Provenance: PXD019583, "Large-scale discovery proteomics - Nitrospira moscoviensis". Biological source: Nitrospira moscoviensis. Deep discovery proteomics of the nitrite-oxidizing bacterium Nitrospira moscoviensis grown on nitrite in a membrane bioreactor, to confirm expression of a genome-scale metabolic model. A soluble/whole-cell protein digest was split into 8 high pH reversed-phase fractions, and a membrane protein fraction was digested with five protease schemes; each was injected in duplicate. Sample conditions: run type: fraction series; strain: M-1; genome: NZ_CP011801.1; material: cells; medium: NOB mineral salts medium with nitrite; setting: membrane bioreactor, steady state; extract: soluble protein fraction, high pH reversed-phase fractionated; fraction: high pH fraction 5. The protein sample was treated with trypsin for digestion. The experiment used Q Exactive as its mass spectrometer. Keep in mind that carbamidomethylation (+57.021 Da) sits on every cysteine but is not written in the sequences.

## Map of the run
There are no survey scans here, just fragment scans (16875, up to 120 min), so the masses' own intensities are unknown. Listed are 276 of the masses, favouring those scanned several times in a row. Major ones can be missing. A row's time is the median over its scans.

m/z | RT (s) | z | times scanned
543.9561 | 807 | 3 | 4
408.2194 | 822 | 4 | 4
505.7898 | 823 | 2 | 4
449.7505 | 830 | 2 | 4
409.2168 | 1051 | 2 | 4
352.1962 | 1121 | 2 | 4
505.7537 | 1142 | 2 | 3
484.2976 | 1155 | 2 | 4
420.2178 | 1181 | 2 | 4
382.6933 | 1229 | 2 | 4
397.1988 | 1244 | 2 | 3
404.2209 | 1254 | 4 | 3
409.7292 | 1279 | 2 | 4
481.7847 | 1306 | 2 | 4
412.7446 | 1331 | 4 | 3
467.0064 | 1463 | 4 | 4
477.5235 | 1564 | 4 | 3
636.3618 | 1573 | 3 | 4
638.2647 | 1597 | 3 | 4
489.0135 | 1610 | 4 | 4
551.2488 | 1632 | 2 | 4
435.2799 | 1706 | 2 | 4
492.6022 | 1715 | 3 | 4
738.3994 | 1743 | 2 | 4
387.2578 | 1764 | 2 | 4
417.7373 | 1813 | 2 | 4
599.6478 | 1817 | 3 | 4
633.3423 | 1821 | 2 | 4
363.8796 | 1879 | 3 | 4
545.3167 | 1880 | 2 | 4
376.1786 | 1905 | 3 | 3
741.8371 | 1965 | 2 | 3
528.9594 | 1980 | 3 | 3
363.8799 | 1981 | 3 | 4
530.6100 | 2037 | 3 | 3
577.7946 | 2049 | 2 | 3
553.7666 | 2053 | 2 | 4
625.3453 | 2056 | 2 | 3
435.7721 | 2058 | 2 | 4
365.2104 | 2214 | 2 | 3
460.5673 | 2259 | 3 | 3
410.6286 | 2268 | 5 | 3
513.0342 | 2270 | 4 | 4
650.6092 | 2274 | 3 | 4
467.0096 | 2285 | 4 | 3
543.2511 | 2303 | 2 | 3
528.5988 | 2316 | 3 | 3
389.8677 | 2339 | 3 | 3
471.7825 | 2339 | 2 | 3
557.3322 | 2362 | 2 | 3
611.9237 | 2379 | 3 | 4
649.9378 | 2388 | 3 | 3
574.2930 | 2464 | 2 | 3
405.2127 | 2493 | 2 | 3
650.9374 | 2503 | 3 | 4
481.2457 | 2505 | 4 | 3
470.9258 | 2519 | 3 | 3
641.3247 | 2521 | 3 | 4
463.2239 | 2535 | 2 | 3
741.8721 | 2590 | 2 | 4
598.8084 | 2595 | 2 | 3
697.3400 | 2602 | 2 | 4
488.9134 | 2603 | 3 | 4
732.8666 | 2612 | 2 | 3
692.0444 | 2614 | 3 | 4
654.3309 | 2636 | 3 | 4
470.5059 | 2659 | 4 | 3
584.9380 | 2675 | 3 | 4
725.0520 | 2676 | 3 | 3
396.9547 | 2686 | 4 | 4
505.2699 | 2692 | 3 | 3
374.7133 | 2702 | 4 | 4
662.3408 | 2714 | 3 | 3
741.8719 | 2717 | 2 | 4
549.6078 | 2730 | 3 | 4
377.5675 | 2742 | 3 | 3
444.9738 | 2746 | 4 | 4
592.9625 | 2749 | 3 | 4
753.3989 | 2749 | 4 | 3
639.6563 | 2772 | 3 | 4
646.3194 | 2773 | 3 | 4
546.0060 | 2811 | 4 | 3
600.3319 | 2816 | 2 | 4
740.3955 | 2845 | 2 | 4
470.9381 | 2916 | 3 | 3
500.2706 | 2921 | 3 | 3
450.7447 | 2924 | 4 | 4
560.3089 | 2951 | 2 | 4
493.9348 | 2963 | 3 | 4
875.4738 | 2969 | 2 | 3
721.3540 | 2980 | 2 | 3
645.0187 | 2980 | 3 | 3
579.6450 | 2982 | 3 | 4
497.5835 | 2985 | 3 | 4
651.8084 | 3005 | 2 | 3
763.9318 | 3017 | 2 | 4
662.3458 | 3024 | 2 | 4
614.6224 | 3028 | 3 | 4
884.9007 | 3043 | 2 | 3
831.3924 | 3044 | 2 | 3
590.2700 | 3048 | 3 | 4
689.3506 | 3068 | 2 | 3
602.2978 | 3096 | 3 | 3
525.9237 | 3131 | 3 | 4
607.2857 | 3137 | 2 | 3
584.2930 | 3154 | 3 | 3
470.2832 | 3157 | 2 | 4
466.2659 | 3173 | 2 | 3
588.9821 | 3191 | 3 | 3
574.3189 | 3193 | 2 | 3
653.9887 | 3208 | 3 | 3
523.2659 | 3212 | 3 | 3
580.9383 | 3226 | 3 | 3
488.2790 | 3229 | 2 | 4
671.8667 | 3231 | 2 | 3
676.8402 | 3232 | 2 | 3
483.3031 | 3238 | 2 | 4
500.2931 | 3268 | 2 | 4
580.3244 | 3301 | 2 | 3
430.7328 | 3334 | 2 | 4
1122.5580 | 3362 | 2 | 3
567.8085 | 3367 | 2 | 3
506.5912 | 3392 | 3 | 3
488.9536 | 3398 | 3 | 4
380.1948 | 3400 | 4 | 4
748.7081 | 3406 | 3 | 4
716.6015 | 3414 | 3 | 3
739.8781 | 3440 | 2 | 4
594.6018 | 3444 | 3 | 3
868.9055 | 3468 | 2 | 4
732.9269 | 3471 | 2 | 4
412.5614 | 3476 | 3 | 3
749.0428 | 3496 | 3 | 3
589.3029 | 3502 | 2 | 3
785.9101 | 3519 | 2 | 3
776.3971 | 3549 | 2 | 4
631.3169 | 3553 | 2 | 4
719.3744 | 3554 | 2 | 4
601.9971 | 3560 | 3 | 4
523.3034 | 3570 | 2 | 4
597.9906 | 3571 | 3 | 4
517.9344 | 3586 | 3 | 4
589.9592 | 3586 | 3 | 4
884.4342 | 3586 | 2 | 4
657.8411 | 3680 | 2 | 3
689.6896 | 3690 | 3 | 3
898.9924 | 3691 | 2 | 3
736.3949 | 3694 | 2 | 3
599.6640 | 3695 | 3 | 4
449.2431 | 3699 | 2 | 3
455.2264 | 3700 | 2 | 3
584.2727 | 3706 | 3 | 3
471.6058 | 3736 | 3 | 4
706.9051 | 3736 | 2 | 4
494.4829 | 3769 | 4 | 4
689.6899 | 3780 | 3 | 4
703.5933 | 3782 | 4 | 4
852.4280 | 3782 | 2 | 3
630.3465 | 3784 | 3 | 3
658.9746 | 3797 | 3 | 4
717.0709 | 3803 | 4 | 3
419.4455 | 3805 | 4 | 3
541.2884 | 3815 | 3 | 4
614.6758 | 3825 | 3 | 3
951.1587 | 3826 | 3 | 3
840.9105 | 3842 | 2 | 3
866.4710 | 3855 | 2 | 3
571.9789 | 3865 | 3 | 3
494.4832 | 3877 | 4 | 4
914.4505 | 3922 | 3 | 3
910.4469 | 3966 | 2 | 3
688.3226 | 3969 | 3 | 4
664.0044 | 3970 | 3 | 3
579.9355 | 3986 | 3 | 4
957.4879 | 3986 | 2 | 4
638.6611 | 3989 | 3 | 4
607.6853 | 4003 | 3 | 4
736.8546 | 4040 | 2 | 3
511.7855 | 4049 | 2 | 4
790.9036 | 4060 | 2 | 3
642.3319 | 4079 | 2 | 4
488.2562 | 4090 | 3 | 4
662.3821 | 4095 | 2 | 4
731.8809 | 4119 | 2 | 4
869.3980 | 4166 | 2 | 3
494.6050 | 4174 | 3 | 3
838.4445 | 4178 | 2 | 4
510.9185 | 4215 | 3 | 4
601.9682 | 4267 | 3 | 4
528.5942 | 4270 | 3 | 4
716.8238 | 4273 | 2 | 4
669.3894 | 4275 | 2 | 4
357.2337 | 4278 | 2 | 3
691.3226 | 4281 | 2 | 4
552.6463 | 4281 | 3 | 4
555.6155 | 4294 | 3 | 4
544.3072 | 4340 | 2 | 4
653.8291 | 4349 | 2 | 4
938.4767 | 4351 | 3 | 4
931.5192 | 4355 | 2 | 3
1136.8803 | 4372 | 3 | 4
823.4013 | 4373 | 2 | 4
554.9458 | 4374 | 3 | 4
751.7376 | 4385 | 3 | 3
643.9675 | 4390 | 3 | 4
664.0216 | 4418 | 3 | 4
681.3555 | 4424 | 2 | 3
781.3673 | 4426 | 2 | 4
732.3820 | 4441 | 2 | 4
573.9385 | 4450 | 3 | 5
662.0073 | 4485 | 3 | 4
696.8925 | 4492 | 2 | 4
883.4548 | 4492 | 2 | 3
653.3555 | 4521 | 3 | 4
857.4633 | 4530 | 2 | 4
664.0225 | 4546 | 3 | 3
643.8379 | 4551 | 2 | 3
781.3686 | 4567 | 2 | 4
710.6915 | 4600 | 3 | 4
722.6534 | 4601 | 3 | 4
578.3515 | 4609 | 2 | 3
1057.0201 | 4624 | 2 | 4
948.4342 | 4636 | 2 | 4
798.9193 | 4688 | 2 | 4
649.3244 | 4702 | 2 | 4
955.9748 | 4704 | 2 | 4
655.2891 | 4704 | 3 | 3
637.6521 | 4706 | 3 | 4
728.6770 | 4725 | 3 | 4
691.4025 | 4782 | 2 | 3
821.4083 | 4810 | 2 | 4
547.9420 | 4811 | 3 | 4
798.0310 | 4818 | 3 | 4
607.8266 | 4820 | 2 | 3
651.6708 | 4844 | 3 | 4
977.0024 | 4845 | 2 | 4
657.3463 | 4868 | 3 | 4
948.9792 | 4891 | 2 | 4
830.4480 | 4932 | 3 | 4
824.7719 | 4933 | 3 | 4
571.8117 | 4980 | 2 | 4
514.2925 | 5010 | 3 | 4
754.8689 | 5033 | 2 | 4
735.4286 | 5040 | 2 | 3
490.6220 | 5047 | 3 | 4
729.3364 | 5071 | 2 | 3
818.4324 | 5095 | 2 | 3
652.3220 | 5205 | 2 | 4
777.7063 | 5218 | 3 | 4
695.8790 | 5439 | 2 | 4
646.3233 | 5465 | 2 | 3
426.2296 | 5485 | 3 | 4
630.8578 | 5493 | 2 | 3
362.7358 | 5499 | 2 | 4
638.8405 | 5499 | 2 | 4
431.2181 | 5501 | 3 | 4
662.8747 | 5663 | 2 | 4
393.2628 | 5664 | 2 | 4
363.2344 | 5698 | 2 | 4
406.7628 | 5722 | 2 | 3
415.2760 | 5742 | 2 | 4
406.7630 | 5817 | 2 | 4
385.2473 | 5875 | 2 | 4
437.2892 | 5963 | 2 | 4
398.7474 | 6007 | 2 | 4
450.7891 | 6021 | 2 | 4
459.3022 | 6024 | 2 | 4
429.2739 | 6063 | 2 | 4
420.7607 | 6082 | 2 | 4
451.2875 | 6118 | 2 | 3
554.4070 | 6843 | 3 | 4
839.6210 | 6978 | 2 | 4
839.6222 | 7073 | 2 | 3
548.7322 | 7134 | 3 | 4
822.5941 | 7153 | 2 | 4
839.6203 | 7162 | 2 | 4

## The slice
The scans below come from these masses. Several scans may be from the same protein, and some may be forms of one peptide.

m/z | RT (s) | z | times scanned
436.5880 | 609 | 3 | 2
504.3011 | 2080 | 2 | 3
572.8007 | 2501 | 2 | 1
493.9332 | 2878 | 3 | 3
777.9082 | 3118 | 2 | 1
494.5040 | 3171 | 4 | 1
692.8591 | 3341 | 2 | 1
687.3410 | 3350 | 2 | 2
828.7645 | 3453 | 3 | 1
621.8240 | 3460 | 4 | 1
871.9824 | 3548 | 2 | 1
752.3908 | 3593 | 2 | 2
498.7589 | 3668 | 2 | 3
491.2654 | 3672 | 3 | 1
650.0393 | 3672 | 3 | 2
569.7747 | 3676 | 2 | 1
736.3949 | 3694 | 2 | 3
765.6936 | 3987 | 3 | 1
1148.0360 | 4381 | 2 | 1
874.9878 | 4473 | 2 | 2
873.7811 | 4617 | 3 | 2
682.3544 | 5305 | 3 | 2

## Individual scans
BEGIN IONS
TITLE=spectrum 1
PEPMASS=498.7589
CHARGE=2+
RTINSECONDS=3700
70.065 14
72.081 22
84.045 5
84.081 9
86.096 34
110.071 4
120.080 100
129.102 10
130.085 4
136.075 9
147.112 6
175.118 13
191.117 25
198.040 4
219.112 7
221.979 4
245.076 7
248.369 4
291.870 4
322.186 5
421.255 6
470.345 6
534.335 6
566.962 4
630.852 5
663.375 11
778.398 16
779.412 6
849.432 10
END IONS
Annotated peaks:
| m/z | ion |
|---|---|
| 175.118 | y1 +R |
| 322.186 | y2 +F |
| 421.255 | y3 +V |
| 534.335 | y4 +L |
| 663.375 | y5 +E |
| 778.398 | y6 +D |
| 849.432 | y7 +A |
| 219.112 | b2 +FA |
| 191.117 | a2 |
| 245.076 | DE internal |
| 72.081 | imm V |
| 84.045 | imm E-H2O |
| 86.096 | imm L/I |
| 120.080 | imm F |
Likeliest peptide: FADELVFR
Certainty: 0.99

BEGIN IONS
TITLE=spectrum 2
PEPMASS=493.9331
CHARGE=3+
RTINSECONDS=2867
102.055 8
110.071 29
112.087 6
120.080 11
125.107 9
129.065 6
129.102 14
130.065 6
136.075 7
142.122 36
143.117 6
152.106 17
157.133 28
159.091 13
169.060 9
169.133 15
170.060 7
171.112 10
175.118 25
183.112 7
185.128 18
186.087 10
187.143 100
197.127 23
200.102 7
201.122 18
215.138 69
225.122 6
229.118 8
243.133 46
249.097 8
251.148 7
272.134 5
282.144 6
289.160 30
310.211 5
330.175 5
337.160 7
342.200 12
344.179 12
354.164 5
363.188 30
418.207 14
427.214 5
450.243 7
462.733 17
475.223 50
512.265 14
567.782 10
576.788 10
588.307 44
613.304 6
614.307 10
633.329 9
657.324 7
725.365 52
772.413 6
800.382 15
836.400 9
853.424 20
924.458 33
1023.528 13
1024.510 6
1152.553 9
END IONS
Annotated peaks:
| m/z | ion |
|---|---|
| 175.118 | y1 +R |
| 289.160 | y2 +N |
| 475.223 | y4 +GE |
| 588.307 | y5 +L |
| 725.365 | y6 +H |
| 363.188 | y6 2+ |
| 853.424 | y7 +Q |
| 427.214 | y7 2+ |
| 924.458 | y8 +A |
| 462.733 | y8 2+ |
| 1023.528 | y9 +V |
| 512.265 | y9 2+ |
| 576.788 | y10 2+ +E |
| 633.329 | y11 2+ +L |
| 215.138 | b2 +LT |
| 272.134 | y2-NH3 |
| 836.400 | y7-NH3 |
| 567.782 | y10-H2O 2+ |
| 197.127 | b2-H2O |
| 310.211 | b3-H2O |
| 187.143 | a2 |
| 143.117 | VA-CO internal |
| 171.112 | VA internal |
| 200.102 | AQ internal |
| 201.122 | EV-CO internal |
| 225.122 | LE-H2O internal |
| 229.118 | EV internal |
| 243.133 | LE internal |
| 251.148 | HL internal |
| 337.160 | AQH internal |
| 342.200 | LEV internal |
| 344.179 | TLE internal |
| 450.243 | AQHL internal |
| 102.055 | imm E |
| 110.071 | imm H |
| 112.087 | imm R-NH3 |
Likeliest peptide: LTLEVAQHLGENR
Certainty: 0.99

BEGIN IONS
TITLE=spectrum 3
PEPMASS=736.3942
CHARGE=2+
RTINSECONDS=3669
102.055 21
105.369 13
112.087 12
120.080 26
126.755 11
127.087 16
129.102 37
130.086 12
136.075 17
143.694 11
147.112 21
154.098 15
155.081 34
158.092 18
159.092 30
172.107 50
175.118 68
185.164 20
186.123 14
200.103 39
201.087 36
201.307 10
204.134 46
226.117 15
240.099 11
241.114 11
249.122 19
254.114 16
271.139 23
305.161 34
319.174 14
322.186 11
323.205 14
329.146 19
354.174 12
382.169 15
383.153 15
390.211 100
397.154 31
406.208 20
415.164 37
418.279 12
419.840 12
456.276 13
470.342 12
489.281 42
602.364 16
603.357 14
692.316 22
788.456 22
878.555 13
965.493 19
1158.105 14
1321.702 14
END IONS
Annotated peaks:
| m/z | ion |
|---|---|
| 147.112 | y1 +K |
| 204.134 | y2 +G |
| 390.211 | y3 +W |
| 489.281 | y4 +V |
| 602.364 | y5 +I |
| 788.456 | y7 +SV |
| 200.103 | b2 +QA |
| 271.139 | b3 +A |
| 129.102 | y1-H2O |
| 130.086 | y1-NH3 |
| 186.123 | y2-H2O |
| 254.114 | b3-NH3 |
| 382.169 | b4-H2O |
| 383.153 | b4-NH3 |
| 965.493 | b10-H2O |
| 172.107 | a2 |
| 329.146 | AEQ internal |
| 102.055 | imm E |
| 159.092 | imm W |
Likeliest peptide: QAAEQGVSVIVWGK
Certainty: 0.99

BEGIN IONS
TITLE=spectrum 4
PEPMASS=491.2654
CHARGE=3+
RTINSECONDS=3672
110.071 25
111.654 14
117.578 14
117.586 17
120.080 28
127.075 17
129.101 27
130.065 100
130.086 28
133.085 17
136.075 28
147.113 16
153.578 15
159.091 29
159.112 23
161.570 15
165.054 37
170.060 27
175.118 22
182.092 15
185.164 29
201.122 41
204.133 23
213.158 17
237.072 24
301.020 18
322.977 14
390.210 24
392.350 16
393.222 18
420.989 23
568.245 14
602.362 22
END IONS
The same neutral mass as scan 3, at another charge and at about the same time. Recurring here: scan 3's y1, y2, y3 and y5.
Annotated peaks:
| m/z | ion |
|---|---|
| 147.113 | y1 +K |
| 204.133 | y2 +G |
| 390.210 | y3 +W |
| 602.362 | y5 +IV |
| 129.101 | y1-H2O |
| 130.086 | y1-NH3 |
| 182.092 | b2-H2O |
| 568.245 | b6-NH3 |
| 159.091 | imm W |
Likeliest peptide: QAAEQGVSVIVWGK
Certainty: 0.90

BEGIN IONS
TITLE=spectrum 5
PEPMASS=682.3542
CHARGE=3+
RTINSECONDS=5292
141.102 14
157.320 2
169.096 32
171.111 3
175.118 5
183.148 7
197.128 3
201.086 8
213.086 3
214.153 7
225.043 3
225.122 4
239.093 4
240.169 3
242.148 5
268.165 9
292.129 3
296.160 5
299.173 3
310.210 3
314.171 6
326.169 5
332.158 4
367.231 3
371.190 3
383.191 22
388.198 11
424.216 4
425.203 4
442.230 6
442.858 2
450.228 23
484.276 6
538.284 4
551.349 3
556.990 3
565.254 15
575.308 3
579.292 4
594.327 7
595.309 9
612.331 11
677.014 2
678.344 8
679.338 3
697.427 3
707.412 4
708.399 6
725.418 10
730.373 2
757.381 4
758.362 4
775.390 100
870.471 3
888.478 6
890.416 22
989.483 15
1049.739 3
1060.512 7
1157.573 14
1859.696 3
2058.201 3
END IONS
Annotated peaks:
| m/z | ion |
|---|---|
| 175.118 | y1 +R |
| 450.228 | y4 +STS |
| 565.254 | y5 +D |
| 678.344 | y6 +L |
| 775.390 | y7 +P |
| 388.198 | y7 2+ |
| 890.416 | y8 +D |
| 989.483 | y9 +V |
| 1060.512 | y10 +A |
| 1157.573 | y11 +P |
| 579.292 | y11 2+ |
| 242.148 | b2 +QL |
| 442.230 | b4 +AE |
| 612.331 | b6 +LG |
| 725.418 | b7 +I |
| 888.478 | b8 +Y |
| 757.381 | y7-H2O |
| 758.362 | y7-NH3 |
| 225.122 | b2-NH3 |
| 296.160 | b3-NH3 |
| 424.216 | b4-H2O |
| 425.203 | b4-NH3 |
| 538.284 | b5-NH3 |
| 594.327 | b6-H2O |
| 595.309 | b6-NH3 |
| 870.471 | b8-H2O |
| 214.153 | a2 |
| 141.102 | PA-CO internal |
| 169.096 | PA internal |
| 171.111 | LG internal |
| 201.086 | AE internal |
| 213.086 | DP internal |
| 268.165 | PAV internal |
| 314.171 | LAE internal |
| 326.169 | DPL internal |
| 332.158 | YPA internal |
| 371.190 | AELG internal |
| 383.191 | PAVD internal |
Likeliest peptide: QLAELGIYPAVDPLDSTSR
Certainty: 0.99

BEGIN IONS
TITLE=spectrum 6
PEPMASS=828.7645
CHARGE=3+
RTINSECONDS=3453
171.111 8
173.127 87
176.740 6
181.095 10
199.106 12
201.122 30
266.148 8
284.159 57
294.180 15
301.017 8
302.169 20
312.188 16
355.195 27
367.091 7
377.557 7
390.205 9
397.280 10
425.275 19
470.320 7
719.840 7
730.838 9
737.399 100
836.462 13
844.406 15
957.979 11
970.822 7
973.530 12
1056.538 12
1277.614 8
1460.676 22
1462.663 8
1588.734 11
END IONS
Annotated peaks:
| m/z | ion |
|---|---|
| 390.205 | y3 +QSR |
| 737.399 | y6 +PLH |
| 836.462 | y7 +V |
| 973.530 | y8 +H |
| 1460.676 | y13 |
| 730.838 | y13 2+ |
| 1588.734 | y14 +Q |
| 844.406 | y15 2+ +V |
| 1056.538 | y19 2+ |
| 201.122 | b2 +SI |
| 302.169 | b3 +T |
| 284.159 | b3-H2O |
| 355.195 | b4-H2O |
| 173.127 | a2 |
| 171.111 | PT-CO internal |
| 181.095 | PT-H2O internal |
| 199.106 | PT internal |
| 294.180 | PTL-H2O internal |
| 312.188 | PTL internal |
| 425.275 | PTLI internal |
Likeliest peptide: SITAPTLIVQGDADEHVPLHQSR
Certainty: 0.90

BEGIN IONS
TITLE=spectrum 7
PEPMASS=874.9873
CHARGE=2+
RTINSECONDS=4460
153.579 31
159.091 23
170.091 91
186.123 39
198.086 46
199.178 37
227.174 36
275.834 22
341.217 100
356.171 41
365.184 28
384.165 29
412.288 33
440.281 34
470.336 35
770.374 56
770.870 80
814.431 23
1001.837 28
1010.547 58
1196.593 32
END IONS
Annotated peaks:
| m/z | ion |
|---|---|
| 814.431 | y7 |
| 1010.547 | y9 +PV |
| 1196.593 | y11 +GE |
| 227.174 | b2 +LI |
| 341.217 | b3 +N |
| 440.281 | b4 +V |
| 199.178 | a2 |
| 412.288 | a4 |
Likeliest peptide: LINVLGEPVDEK(fo)GPIK
Certainty: 0.25
Competing matches: LINVLGEPVDEKGPIK(fo) [0.15]; something else [0.60]

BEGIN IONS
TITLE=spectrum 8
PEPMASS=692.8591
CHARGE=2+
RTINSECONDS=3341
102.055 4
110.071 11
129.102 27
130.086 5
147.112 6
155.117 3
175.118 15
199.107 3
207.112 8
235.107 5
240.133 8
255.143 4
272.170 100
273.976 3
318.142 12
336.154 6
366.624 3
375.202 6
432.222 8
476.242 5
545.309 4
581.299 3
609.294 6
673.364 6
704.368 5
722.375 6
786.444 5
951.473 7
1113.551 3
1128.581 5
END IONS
Annotated peaks:
| m/z | ion |
|---|---|
| 175.118 | y1 +R |
| 272.170 | y2 +P |
| 609.294 | b6 |
| 722.375 | b7 +L |
| 1113.551 | b10 +LYD |
| 255.143 | y2-NH3 |
| 704.368 | b7-H2O |
| 581.299 | a6 |
| 110.071 | imm H |
Likeliest peptide: LSVGDHLLYDPR
Certainty: 0.90
Likely interfering peptide: EKNDLLGALGPMK (2+), giving y1 147.112, y3 375.202, y4 432.222, y5 545.309, y7 673.364, y8 786.444

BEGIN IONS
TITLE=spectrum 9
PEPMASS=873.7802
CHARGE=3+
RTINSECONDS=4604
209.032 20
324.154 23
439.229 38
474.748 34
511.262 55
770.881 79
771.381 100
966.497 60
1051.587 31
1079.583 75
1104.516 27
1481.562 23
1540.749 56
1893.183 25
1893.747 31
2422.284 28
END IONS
Annotated peaks:
| m/z | ion |
|---|---|
| 1104.516 | y11 |
| 1540.749 | y15 |
| 770.881 | y15 2+ |
| 511.262 | b5 |
| 966.497 | b10 |
| 1079.583 | b11 +L |
| 439.229 | b9-H2O 2+ |
| 474.748 | b10-H2O 2+ |
| 1051.587 | a11 |
| 324.154 | PPE internal |
| 771.381 | y15 2+ iso1 |
Likeliest peptide: RPAADPSLSALPPELTEGLQSGGAER
Certainty: 0.60
Competing matches: something else [0.40]

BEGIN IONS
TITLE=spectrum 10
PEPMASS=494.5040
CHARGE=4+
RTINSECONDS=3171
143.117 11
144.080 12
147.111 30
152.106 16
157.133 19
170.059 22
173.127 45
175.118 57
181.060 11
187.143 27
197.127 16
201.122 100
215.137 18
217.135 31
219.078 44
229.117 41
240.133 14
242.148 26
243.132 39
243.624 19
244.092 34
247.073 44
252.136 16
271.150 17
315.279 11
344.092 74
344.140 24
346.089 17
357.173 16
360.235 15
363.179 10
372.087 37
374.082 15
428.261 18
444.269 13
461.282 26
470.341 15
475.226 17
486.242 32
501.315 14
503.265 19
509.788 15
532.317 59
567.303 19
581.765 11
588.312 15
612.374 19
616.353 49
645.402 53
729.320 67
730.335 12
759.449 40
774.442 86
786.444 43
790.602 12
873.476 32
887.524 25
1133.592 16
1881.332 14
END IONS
Annotated peaks:
| m/z | ion |
|---|---|
| 175.118 | y1 +R |
| 360.235 | y3 +GK |
| 461.282 | y4 +T |
| 532.317 | y5 +A |
| 645.402 | y6 +L |
| 774.442 | y7 +E |
| 887.524 | y8 +I |
| 444.269 | y8 2+ |
| 509.788 | y9 2+ +M |
| 1133.592 | y10 +D |
| 567.303 | y10 2+ |
| 271.150 | b2 +NR |
| 486.242 | b4 +NT |
| 243.624 | b4 2+ |
| 729.320 | b6 +QD |
| 357.173 | QDI internal |
Likeliest peptide: NRNTQDIDMIELATGKR
Certainty: 0.99

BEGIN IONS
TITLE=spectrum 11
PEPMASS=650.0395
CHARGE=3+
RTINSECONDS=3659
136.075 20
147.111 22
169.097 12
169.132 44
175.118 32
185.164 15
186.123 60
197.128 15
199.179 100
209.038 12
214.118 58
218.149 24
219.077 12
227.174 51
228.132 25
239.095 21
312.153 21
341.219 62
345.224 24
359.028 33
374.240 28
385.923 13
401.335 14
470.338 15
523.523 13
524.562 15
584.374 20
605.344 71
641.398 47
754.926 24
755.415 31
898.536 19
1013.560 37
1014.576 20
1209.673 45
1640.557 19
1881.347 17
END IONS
Annotated peaks:
| m/z | ion |
|---|---|
| 147.111 | y1 +K |
| 218.149 | y2 +A |
| 374.240 | y3 +K(fo) |
| 584.374 | y5 +PI |
| 641.398 | y6 +G |
| 898.536 | y8 +EK |
| 1013.560 | y9 +D |
| 1209.673 | y11 +PV |
| 605.344 | y11 2+ |
| 754.926 | y14 2+ +LGE |
| 227.174 | b2 +LI |
| 341.219 | b3 +N |
| 199.179 | a2 |
| 169.132 | PV-CO internal |
| 186.123 | KG internal |
| 197.128 | PV internal |
| 214.118 | NV internal |
| 228.132 | IN internal |
| 312.153 | PVD internal |
Likeliest peptide: LINVLGEPVDEKGPIK(fo)AK
Certainty: 0.90

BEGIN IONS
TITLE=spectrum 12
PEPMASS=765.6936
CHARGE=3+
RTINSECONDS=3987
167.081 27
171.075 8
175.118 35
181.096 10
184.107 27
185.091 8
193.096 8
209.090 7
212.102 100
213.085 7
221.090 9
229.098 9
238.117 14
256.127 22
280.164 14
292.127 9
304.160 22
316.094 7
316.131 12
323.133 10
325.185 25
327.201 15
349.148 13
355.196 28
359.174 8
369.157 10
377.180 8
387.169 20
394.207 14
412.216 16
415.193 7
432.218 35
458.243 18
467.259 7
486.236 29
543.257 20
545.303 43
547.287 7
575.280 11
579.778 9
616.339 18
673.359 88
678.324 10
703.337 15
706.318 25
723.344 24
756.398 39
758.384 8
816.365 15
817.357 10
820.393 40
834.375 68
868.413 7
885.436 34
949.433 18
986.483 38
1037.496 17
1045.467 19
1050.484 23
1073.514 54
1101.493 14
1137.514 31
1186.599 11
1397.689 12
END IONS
Annotated peaks:
| m/z | ion |
|---|---|
| 175.118 | y1 +R |
| 304.160 | y2 +E |
| 432.218 | y3 +Q |
| 545.303 | y4 +L |
| 616.339 | y5 +A |
| 673.359 | y6 +G |
| 820.393 | y7 +M(ox) |
| 949.433 | y8 +E |
| 1050.484 | y9 +T |
| 1137.514 | y10 +S |
| 229.098 | b2 +MP |
| 316.131 | b3 +S |
| 387.169 | b4 +A |
| 486.236 | b5 +V |
| 543.257 | b6 +G |
| 706.318 | b7 +Y |
| 834.375 | b8 +Q |
| 1045.467 | b10 +PN |
| 415.193 | y3-NH3 |
| 756.398 | y7-CH4SO |
| 885.436 | y8-CH4SO |
| 986.483 | y9-CH4SO |
| 1186.599 | y11-CH4SO |
| 1397.689 | y13-CH4SO |
| 1073.514 | y20-H2O 2+ |
| 369.157 | b4-H2O |
| 816.365 | b8-H2O |
| 817.357 | b8-NH3 |
| 359.174 | a4 |
| 458.243 | a5 |
| 678.324 | a7 |
| 167.081 | PS-H2O internal |
| 184.107 | PN-CO internal |
| 185.091 | PS internal |
| 193.096 | GY-CO internal |
| 212.102 | PN internal |
| 221.090 | GY internal |
| 238.117 | PSA-H2O internal |
| 256.127 | PSA internal |
| 292.127 | YQ internal |
| 325.185 | PNL internal |
| 349.148 | GYQ internal |
| 355.196 | PSAV internal |
| 412.216 | PNLS internal |
| 575.280 | PSAVGY internal |
Likeliest peptide: MPSAVGYQPNLSTEM(ox)GALQER
Certainty: 0.99

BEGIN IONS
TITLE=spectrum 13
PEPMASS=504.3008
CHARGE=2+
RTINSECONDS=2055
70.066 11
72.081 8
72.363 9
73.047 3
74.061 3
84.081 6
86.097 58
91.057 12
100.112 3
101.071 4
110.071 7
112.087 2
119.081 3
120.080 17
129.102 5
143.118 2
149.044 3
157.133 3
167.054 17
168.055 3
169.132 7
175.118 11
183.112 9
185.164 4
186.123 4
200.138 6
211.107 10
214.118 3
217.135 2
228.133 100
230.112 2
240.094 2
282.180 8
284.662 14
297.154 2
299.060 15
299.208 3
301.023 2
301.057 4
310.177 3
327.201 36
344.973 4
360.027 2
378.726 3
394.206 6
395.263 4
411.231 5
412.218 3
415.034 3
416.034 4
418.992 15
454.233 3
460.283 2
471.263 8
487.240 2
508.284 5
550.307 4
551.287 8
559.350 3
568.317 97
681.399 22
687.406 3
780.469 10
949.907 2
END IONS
Annotated peaks:
| m/z | ion |
|---|---|
| 175.118 | y1 +R |
| 471.263 | y4 +PAQ |
| 568.317 | y5 +P |
| 284.662 | y5 2+ |
| 681.399 | y6 +L |
| 780.469 | y7 +V |
| 228.133 | b2 +LN |
| 327.201 | b3 +V |
| 454.233 | y4-NH3 |
| 551.287 | y5-NH3 |
| 211.107 | b2-NH3 |
| 310.177 | b3-NH3 |
| 200.138 | a2 |
| 299.208 | a3 |
| 186.123 | NV-CO internal |
| 214.118 | NV internal |
| 297.154 | PAQ internal |
| 394.206 | PPAQ internal |
| 70.066 | imm P |
| 72.081 | imm V |
| 86.097 | imm L/I |
| 101.071 | imm Q |
| 112.087 | imm R-NH3 |
Likeliest peptide: LNVLPPAQR
Certainty: 0.99

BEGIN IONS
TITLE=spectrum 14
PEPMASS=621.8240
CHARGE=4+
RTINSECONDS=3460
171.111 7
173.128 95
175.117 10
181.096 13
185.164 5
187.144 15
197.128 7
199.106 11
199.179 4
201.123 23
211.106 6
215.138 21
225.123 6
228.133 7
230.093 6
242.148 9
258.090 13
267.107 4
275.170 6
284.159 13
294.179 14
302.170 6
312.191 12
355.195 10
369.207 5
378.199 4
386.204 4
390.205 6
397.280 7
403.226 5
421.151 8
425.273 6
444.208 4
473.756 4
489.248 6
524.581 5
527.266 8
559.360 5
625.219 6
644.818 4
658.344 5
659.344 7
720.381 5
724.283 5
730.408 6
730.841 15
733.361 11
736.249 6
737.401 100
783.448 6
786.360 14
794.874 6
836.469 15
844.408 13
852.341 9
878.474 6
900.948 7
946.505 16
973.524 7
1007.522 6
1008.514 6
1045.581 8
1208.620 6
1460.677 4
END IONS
Same neutral mass as scan 6, at another charge and at about the same time. The peaks in common include that scan's b3, y3, y6, y7, y8, y13, y13 2+ and y15 2+.
Annotated peaks:
| m/z | ion |
|---|---|
| 175.117 | y1 +R |
| 390.205 | y3 +QS |
| 527.266 | y4 +H |
| 737.401 | y6 +PL |
| 369.207 | y6 2+ |
| 836.469 | y7 +V |
| 973.524 | y8 +H |
| 644.818 | y11 2+ +ADE |
| 1460.677 | y13 +GD |
| 730.841 | y13 2+ |
| 794.874 | y14 2+ +Q |
| 844.408 | y15 2+ +V |
| 900.948 | y16 2+ +I |
| 201.123 | b2 +SI |
| 302.170 | b3 +T |
| 720.381 | y6-NH3 |
| 786.360 | y14-NH3 2+ |
| 284.159 | b3-H2O |
| 355.195 | b4-H2O |
| 173.128 | a2 |
| 171.111 | PT-CO internal |
| 181.096 | PT-H2O internal |
| 187.144 | IT-CO internal |
| 197.128 | VP internal |
| 199.106 | PT internal |
| 215.138 | IT internal |
| 228.133 | VQ internal |
| 267.107 | EH internal |
| 294.179 | PTL-H2O internal |
| 312.191 | PTL internal |
| 425.273 | PTLI internal |
Likeliest peptide: SITAPTLIVQGDADEHVPLHQSR
Certainty: 0.99

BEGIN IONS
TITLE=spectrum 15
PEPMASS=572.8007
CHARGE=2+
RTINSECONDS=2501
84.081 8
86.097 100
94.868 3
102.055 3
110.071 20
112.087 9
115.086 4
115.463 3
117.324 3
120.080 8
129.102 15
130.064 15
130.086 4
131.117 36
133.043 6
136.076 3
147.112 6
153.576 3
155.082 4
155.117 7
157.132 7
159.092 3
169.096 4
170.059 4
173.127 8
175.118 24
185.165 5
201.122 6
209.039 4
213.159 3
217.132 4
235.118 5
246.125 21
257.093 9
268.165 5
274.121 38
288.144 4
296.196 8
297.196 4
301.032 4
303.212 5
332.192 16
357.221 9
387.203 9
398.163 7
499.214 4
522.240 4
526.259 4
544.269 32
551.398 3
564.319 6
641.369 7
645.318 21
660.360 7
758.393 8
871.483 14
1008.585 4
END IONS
Annotated peaks:
| m/z | ion |
|---|---|
| 147.112 | y1 +K |
| 332.192 | y3 +GQ |
| 544.269 | y5 +PD |
| 645.318 | y6 +T |
| 758.393 | y7 +I |
| 871.483 | y8 +L |
| 274.121 | b2 +LC |
| 387.203 | b3 +L |
| 129.102 | y1-H2O |
| 130.086 | y1-NH3 |
| 526.259 | y5-H2O |
| 246.125 | a2 |
| 398.163 | PDGQ internal |
| 84.081 | imm K-NH3 |
| 86.097 | imm L/I |
| 133.043 | imm C(cam) |
Likeliest peptide: LCLITPDGQK
Certainty: 0.99

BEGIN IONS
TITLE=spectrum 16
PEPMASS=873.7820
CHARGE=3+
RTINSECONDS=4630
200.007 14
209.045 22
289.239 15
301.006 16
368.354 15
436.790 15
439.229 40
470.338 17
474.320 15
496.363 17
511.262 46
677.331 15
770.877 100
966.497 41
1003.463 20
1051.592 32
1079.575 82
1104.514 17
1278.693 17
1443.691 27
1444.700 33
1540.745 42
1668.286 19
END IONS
Annotated peaks:
| m/z | ion |
|---|---|
| 1003.463 | y10 |
| 1104.514 | y11 +T |
| 1443.691 | y14 +PEL |
| 1540.745 | y15 +P |
| 770.877 | y15 2+ |
| 511.262 | b5 |
| 966.497 | b10 |
| 1079.575 | b11 +L |
| 677.331 | b7-H2O |
| 439.229 | b9-H2O 2+ |
| 1444.700 | y14 iso1 |
Likeliest peptide: RPAADPSLSALPPELTEGLQSGGAER
Certainty: 0.60
Competing matches: something else [0.40]

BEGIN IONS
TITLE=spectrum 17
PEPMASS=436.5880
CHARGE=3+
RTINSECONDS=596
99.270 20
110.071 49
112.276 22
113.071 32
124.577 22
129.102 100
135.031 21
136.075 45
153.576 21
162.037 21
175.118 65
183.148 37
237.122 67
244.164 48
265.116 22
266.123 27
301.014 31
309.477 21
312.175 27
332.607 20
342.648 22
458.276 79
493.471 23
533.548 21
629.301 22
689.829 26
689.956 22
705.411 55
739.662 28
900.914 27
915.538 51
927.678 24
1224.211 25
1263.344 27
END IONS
Annotated peaks:
| m/z | ion |
|---|---|
| 244.164 | y2 +PK |
| 705.411 | y6 |
| 915.538 | y8 +PI |
| 458.276 | y8 2+ |
| 129.102 | y1-H2O |
| 237.122 | b4-NH3 2+ |
| 110.071 | imm H |
| 136.075 | imm Y |
Likeliest peptide: KTYPIHRPAPK
Certainty: 0.90

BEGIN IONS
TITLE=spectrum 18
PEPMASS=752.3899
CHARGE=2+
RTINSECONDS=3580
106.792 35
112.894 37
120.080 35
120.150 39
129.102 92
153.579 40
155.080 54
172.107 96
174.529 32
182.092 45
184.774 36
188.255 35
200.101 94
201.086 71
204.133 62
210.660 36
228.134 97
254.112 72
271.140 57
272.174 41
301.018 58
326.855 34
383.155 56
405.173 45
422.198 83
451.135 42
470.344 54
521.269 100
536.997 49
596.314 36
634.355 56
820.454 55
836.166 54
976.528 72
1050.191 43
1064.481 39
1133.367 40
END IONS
Compared with scan 4, this peptide measures about 31.99 Da heavier. The peaks in common include that scan's y2. Shifted by that mass: that scan's y3 to 422.198, y5 to 634.355.
Annotated peaks:
| m/z | ion |
|---|---|
| 204.133 | y2 +GK |
| 422.198 | y3 +W(diox) |
| 521.269 | y4 +V |
| 634.355 | y5 +I |
| 820.454 | y7 +SV |
| 976.528 | y9 +GV |
| 200.101 | b2 +QA |
| 271.140 | b3 +A |
| 129.102 | y1-H2O |
| 405.173 | y3-NH3 |
| 182.092 | b2-H2O |
| 254.112 | b3-NH3 |
| 383.155 | b4-NH3 |
| 172.107 | a2 |
| 201.086 | AE internal |
Likeliest peptide: QAAEQGVSVIVW(diox)GK
Certainty: 0.90

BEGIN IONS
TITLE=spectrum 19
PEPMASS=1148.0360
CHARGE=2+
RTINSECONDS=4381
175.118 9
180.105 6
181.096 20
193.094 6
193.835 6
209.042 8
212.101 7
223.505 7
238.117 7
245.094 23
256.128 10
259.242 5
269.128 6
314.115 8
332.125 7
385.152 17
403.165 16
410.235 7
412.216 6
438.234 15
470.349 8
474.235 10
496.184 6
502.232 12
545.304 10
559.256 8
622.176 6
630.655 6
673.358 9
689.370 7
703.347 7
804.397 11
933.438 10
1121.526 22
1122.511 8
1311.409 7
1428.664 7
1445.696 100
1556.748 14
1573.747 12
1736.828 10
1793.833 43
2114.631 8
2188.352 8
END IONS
The same neutral mass as scan 12, at another charge, but 7 min later. A modification may sit on another residue here, which would move the fragments between the two sites. Recurring here: scan 12's y1, y4 and y6.
Annotated peaks:
| m/z | ion |
|---|---|
| 175.118 | y1 +R |
| 545.304 | y4 +LQE |
| 673.358 | y6 +GA |
| 804.397 | y7 +M |
| 933.438 | y8 +E |
| 1121.526 | y10 +ST |
| 1445.696 | y13 +PNL |
| 1573.747 | y14 +Q |
| 1736.828 | y15 +Y |
| 1793.833 | y16 +G |
| 245.094 | b2 +M(ox)P |
| 332.125 | b3 +S |
| 403.165 | b4 +A |
| 502.232 | b5 +V |
| 559.256 | b6 +G |
| 1428.664 | y13-NH3 |
| 181.096 | b2-CH4SO |
| 314.115 | b3-H2O |
| 385.152 | b4-H2O |
| 438.234 | b5-CH4SO |
| 474.235 | a5 |
| 212.101 | PN internal |
| 238.117 | PSA-H2O internal |
| 256.128 | PSA internal |
| 412.216 | PNLS internal |
Likeliest peptide: M(ox)PSAVGYQPNLSTEMGALQER
Certainty: 0.99

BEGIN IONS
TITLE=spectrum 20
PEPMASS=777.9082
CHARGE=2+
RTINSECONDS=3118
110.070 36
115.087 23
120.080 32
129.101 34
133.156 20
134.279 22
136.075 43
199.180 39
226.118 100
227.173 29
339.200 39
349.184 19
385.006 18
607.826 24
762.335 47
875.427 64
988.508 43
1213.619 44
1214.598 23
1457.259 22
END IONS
Annotated peaks:
| m/z | ion |
|---|---|
| 762.335 | y6 |
| 875.427 | y7 +I |
| 988.508 | y8 +I |
| 1213.619 | y10 +PQ |
| 227.173 | b2 +IL |
| 129.101 | y1-H2O |
| 199.180 | a2 |
| 226.118 | PQ internal |
| 339.200 | PQI internal |
| 110.070 | imm H |
| 136.075 | imm Y |
Likeliest peptide: ILDPQIIGEEHYK
Certainty: 0.90

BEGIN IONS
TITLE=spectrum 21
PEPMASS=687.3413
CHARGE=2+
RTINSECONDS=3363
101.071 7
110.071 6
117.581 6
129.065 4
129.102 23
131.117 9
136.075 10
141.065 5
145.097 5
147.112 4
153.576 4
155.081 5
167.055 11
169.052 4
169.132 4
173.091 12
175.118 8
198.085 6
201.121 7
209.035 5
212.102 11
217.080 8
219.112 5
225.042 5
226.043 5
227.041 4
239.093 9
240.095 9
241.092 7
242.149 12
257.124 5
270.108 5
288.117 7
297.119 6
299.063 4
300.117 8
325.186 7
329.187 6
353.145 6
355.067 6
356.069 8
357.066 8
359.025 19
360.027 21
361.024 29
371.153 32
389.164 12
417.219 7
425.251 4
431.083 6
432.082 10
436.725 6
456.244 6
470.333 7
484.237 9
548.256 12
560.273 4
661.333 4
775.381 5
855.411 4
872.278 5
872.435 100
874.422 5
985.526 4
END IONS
Annotated peaks:
| m/z | ion |
|---|---|
| 175.118 | y1 +R |
| 417.219 | y5 |
| 548.256 | y6 +M |
| 661.333 | y7 +I |
| 775.381 | y8 +N |
| 872.435 | y9 +P |
| 436.725 | y9 2+ |
| 985.526 | y10 +I |
| 173.091 | b2 +AT |
| 288.117 | b3 +D |
| 389.164 | b4 +T |
| 855.411 | y9-NH3 |
| 155.081 | b2-H2O |
| 270.108 | b3-H2O |
| 371.153 | b4-H2O |
| 484.237 | b5-H2O |
| 145.097 | a2 |
| 325.186 | IPN internal |
Likeliest peptide: ATDTIPNIMGGAGR
Certainty: 0.99

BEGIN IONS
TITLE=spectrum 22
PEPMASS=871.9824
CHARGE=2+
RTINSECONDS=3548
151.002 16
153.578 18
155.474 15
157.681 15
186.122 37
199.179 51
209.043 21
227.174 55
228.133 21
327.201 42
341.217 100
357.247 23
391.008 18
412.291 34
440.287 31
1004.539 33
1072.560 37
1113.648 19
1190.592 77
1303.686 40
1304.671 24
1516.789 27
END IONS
Annotated peaks:
| m/z | ion |
|---|---|
| 357.247 | y3 +PIK |
| 1004.539 | y9 |
| 1190.592 | y11 +GE |
| 1303.686 | y12 +L |
| 1516.789 | y14 +NV |
| 227.174 | b2 +LI |
| 341.217 | b3 +N |
| 440.287 | b4 +V |
| 1072.560 | b10 |
| 199.179 | a2 |
| 412.291 | a4 |
| 186.122 | KG internal |
| 228.133 | IN internal |
| 327.201 | INV internal |
Likeliest peptide: LINVLGEPVDEKGPIK, carrying a sodium ion in place of a proton (+21.982 Da) at an undetermined site
Certainty: 0.40
Competing matches: something else [0.60]

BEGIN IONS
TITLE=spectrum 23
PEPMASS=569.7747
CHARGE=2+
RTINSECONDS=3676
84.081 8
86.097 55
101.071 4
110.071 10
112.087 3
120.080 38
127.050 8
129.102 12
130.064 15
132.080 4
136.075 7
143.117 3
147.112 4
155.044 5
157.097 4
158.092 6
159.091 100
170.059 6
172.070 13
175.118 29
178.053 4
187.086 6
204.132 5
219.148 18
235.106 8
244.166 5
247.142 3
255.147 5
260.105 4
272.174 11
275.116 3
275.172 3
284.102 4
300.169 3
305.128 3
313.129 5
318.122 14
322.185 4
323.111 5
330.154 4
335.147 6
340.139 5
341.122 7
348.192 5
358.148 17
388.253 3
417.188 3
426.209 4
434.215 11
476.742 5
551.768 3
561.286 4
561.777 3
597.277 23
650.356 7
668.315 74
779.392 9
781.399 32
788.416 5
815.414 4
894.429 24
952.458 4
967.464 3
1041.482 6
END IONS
Annotated peaks:
| m/z | ion |
|---|---|
| 175.118 | y1 +R |
| 335.147 | y2 +C |
| 434.215 | y3 +V |
| 597.277 | y4 +Y |
| 668.315 | y5 +A |
| 781.399 | y6 +I |
| 172.070 | b2 +GN |
| 358.148 | b3 +W |
| 158.092 | y1-NH3 |
| 318.122 | y2-NH3 |
| 417.188 | y3-NH3 |
| 155.044 | b2-NH3 |
| 340.139 | b3-H2O |
| 341.122 | b3-NH3 |
| 330.154 | a3 |
| 235.106 | AY internal |
| 260.105 | VC internal |
| 272.174 | WI-CO internal |
| 300.169 | WI internal |
| 348.192 | IAY internal |
| 86.097 | imm L/I |
| 112.087 | imm R-NH3 |
| 136.075 | imm Y |
| 159.091 | imm W |
Likeliest peptide: GNWIAYVCR
Certainty: 0.99

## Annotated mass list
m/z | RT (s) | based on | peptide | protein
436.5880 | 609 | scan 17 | KTYPIHRPAPK | atpD
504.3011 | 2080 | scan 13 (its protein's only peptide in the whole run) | LNVLPPAQR | Nucleotidyl transferase AbiEii/AbiGii toxin family protein (A0A0K2GJ99) (rests on one peptide)
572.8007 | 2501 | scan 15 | LCLITPDGQK | tolB
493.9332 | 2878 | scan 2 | LTLEVAQHLGENR | atpD
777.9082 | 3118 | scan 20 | ILDPQIIGEEHYK | atpD
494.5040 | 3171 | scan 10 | NRNTQDIDMIELATGKR | tolB
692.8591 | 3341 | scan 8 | LSVGDHLLYDPR | arc
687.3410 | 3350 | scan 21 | ATDTIPNIMGGAGR | Peptidase S9 prolyl oligopeptidase catalytic domain-containing protein (A0A0K2G9I1)
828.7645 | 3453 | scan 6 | SITAPTLIVQGDADEHVPLHQSR | Peptidase S9 prolyl oligopeptidase catalytic domain-containing protein (A0A0K2G9I1)
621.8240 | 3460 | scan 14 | SITAPTLIVQGDADEHVPLHQSR | Peptidase S9 prolyl oligopeptidase catalytic domain-containing protein (A0A0K2G9I1)
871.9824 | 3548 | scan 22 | LINVLGEPVDEKGPIK with a sodium ion in place of a proton (+21.982 Da) (unlocalised) (only a guess) | atpD, if the peptide is right
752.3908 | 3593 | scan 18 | QAAEQGVSVIVW(diox)GK | tolB
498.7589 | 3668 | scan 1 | FADELVFR | tolB
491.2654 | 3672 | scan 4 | QAAEQGVSVIVWGK | tolB
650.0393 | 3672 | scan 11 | LINVLGEPVDEKGPIK(fo)AK | atpD
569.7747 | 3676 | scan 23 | GNWIAYVCR | tolB
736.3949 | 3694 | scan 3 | QAAEQGVSVIVWGK | tolB
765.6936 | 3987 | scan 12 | MPSAVGYQPNLSTEM(ox)GALQER | atpD
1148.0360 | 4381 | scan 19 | M(ox)PSAVGYQPNLSTEMGALQER | atpD
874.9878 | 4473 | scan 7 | LINVLGEPVDEK(fo)GPIK (only a guess) | atpD, if the peptide is right
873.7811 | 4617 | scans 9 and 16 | RPAADPSLSALPPELTEGLQSGGAER (uncertain) | histidine kinase (A0A0K2GEB0), if the peptide is right
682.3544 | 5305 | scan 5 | QLAELGIYPAVDPLDSTSR | atpD

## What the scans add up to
- Scans 1, 3, 4, 10, 15, 18 and 23: 5 peptides of Protein TolB (tolB, A0A0K2GGW8). These scans cover residues 99-112, 160-167, 230-246, 353-361 and 369-378 of its 442 residues.
- Scans 2, 5, 11, 12, 17, 19 and 20: 6 peptides of ATP synthase subunit beta (atpD, A0A0K2G7Z8). These scans cover residues 47-59, 96-124, 278-298 and 341-372 of its 480 residues. Scans 7 and 22 may belong here too.
- Scans 6, 14 and 21: 2 peptides of Peptidase S9 prolyl oligopeptidase catalytic domain-containing protein (NITMOv2_1083, A0A0K2G9I1). These scans cover residues 153-166 and 188-210 of its 254 residues.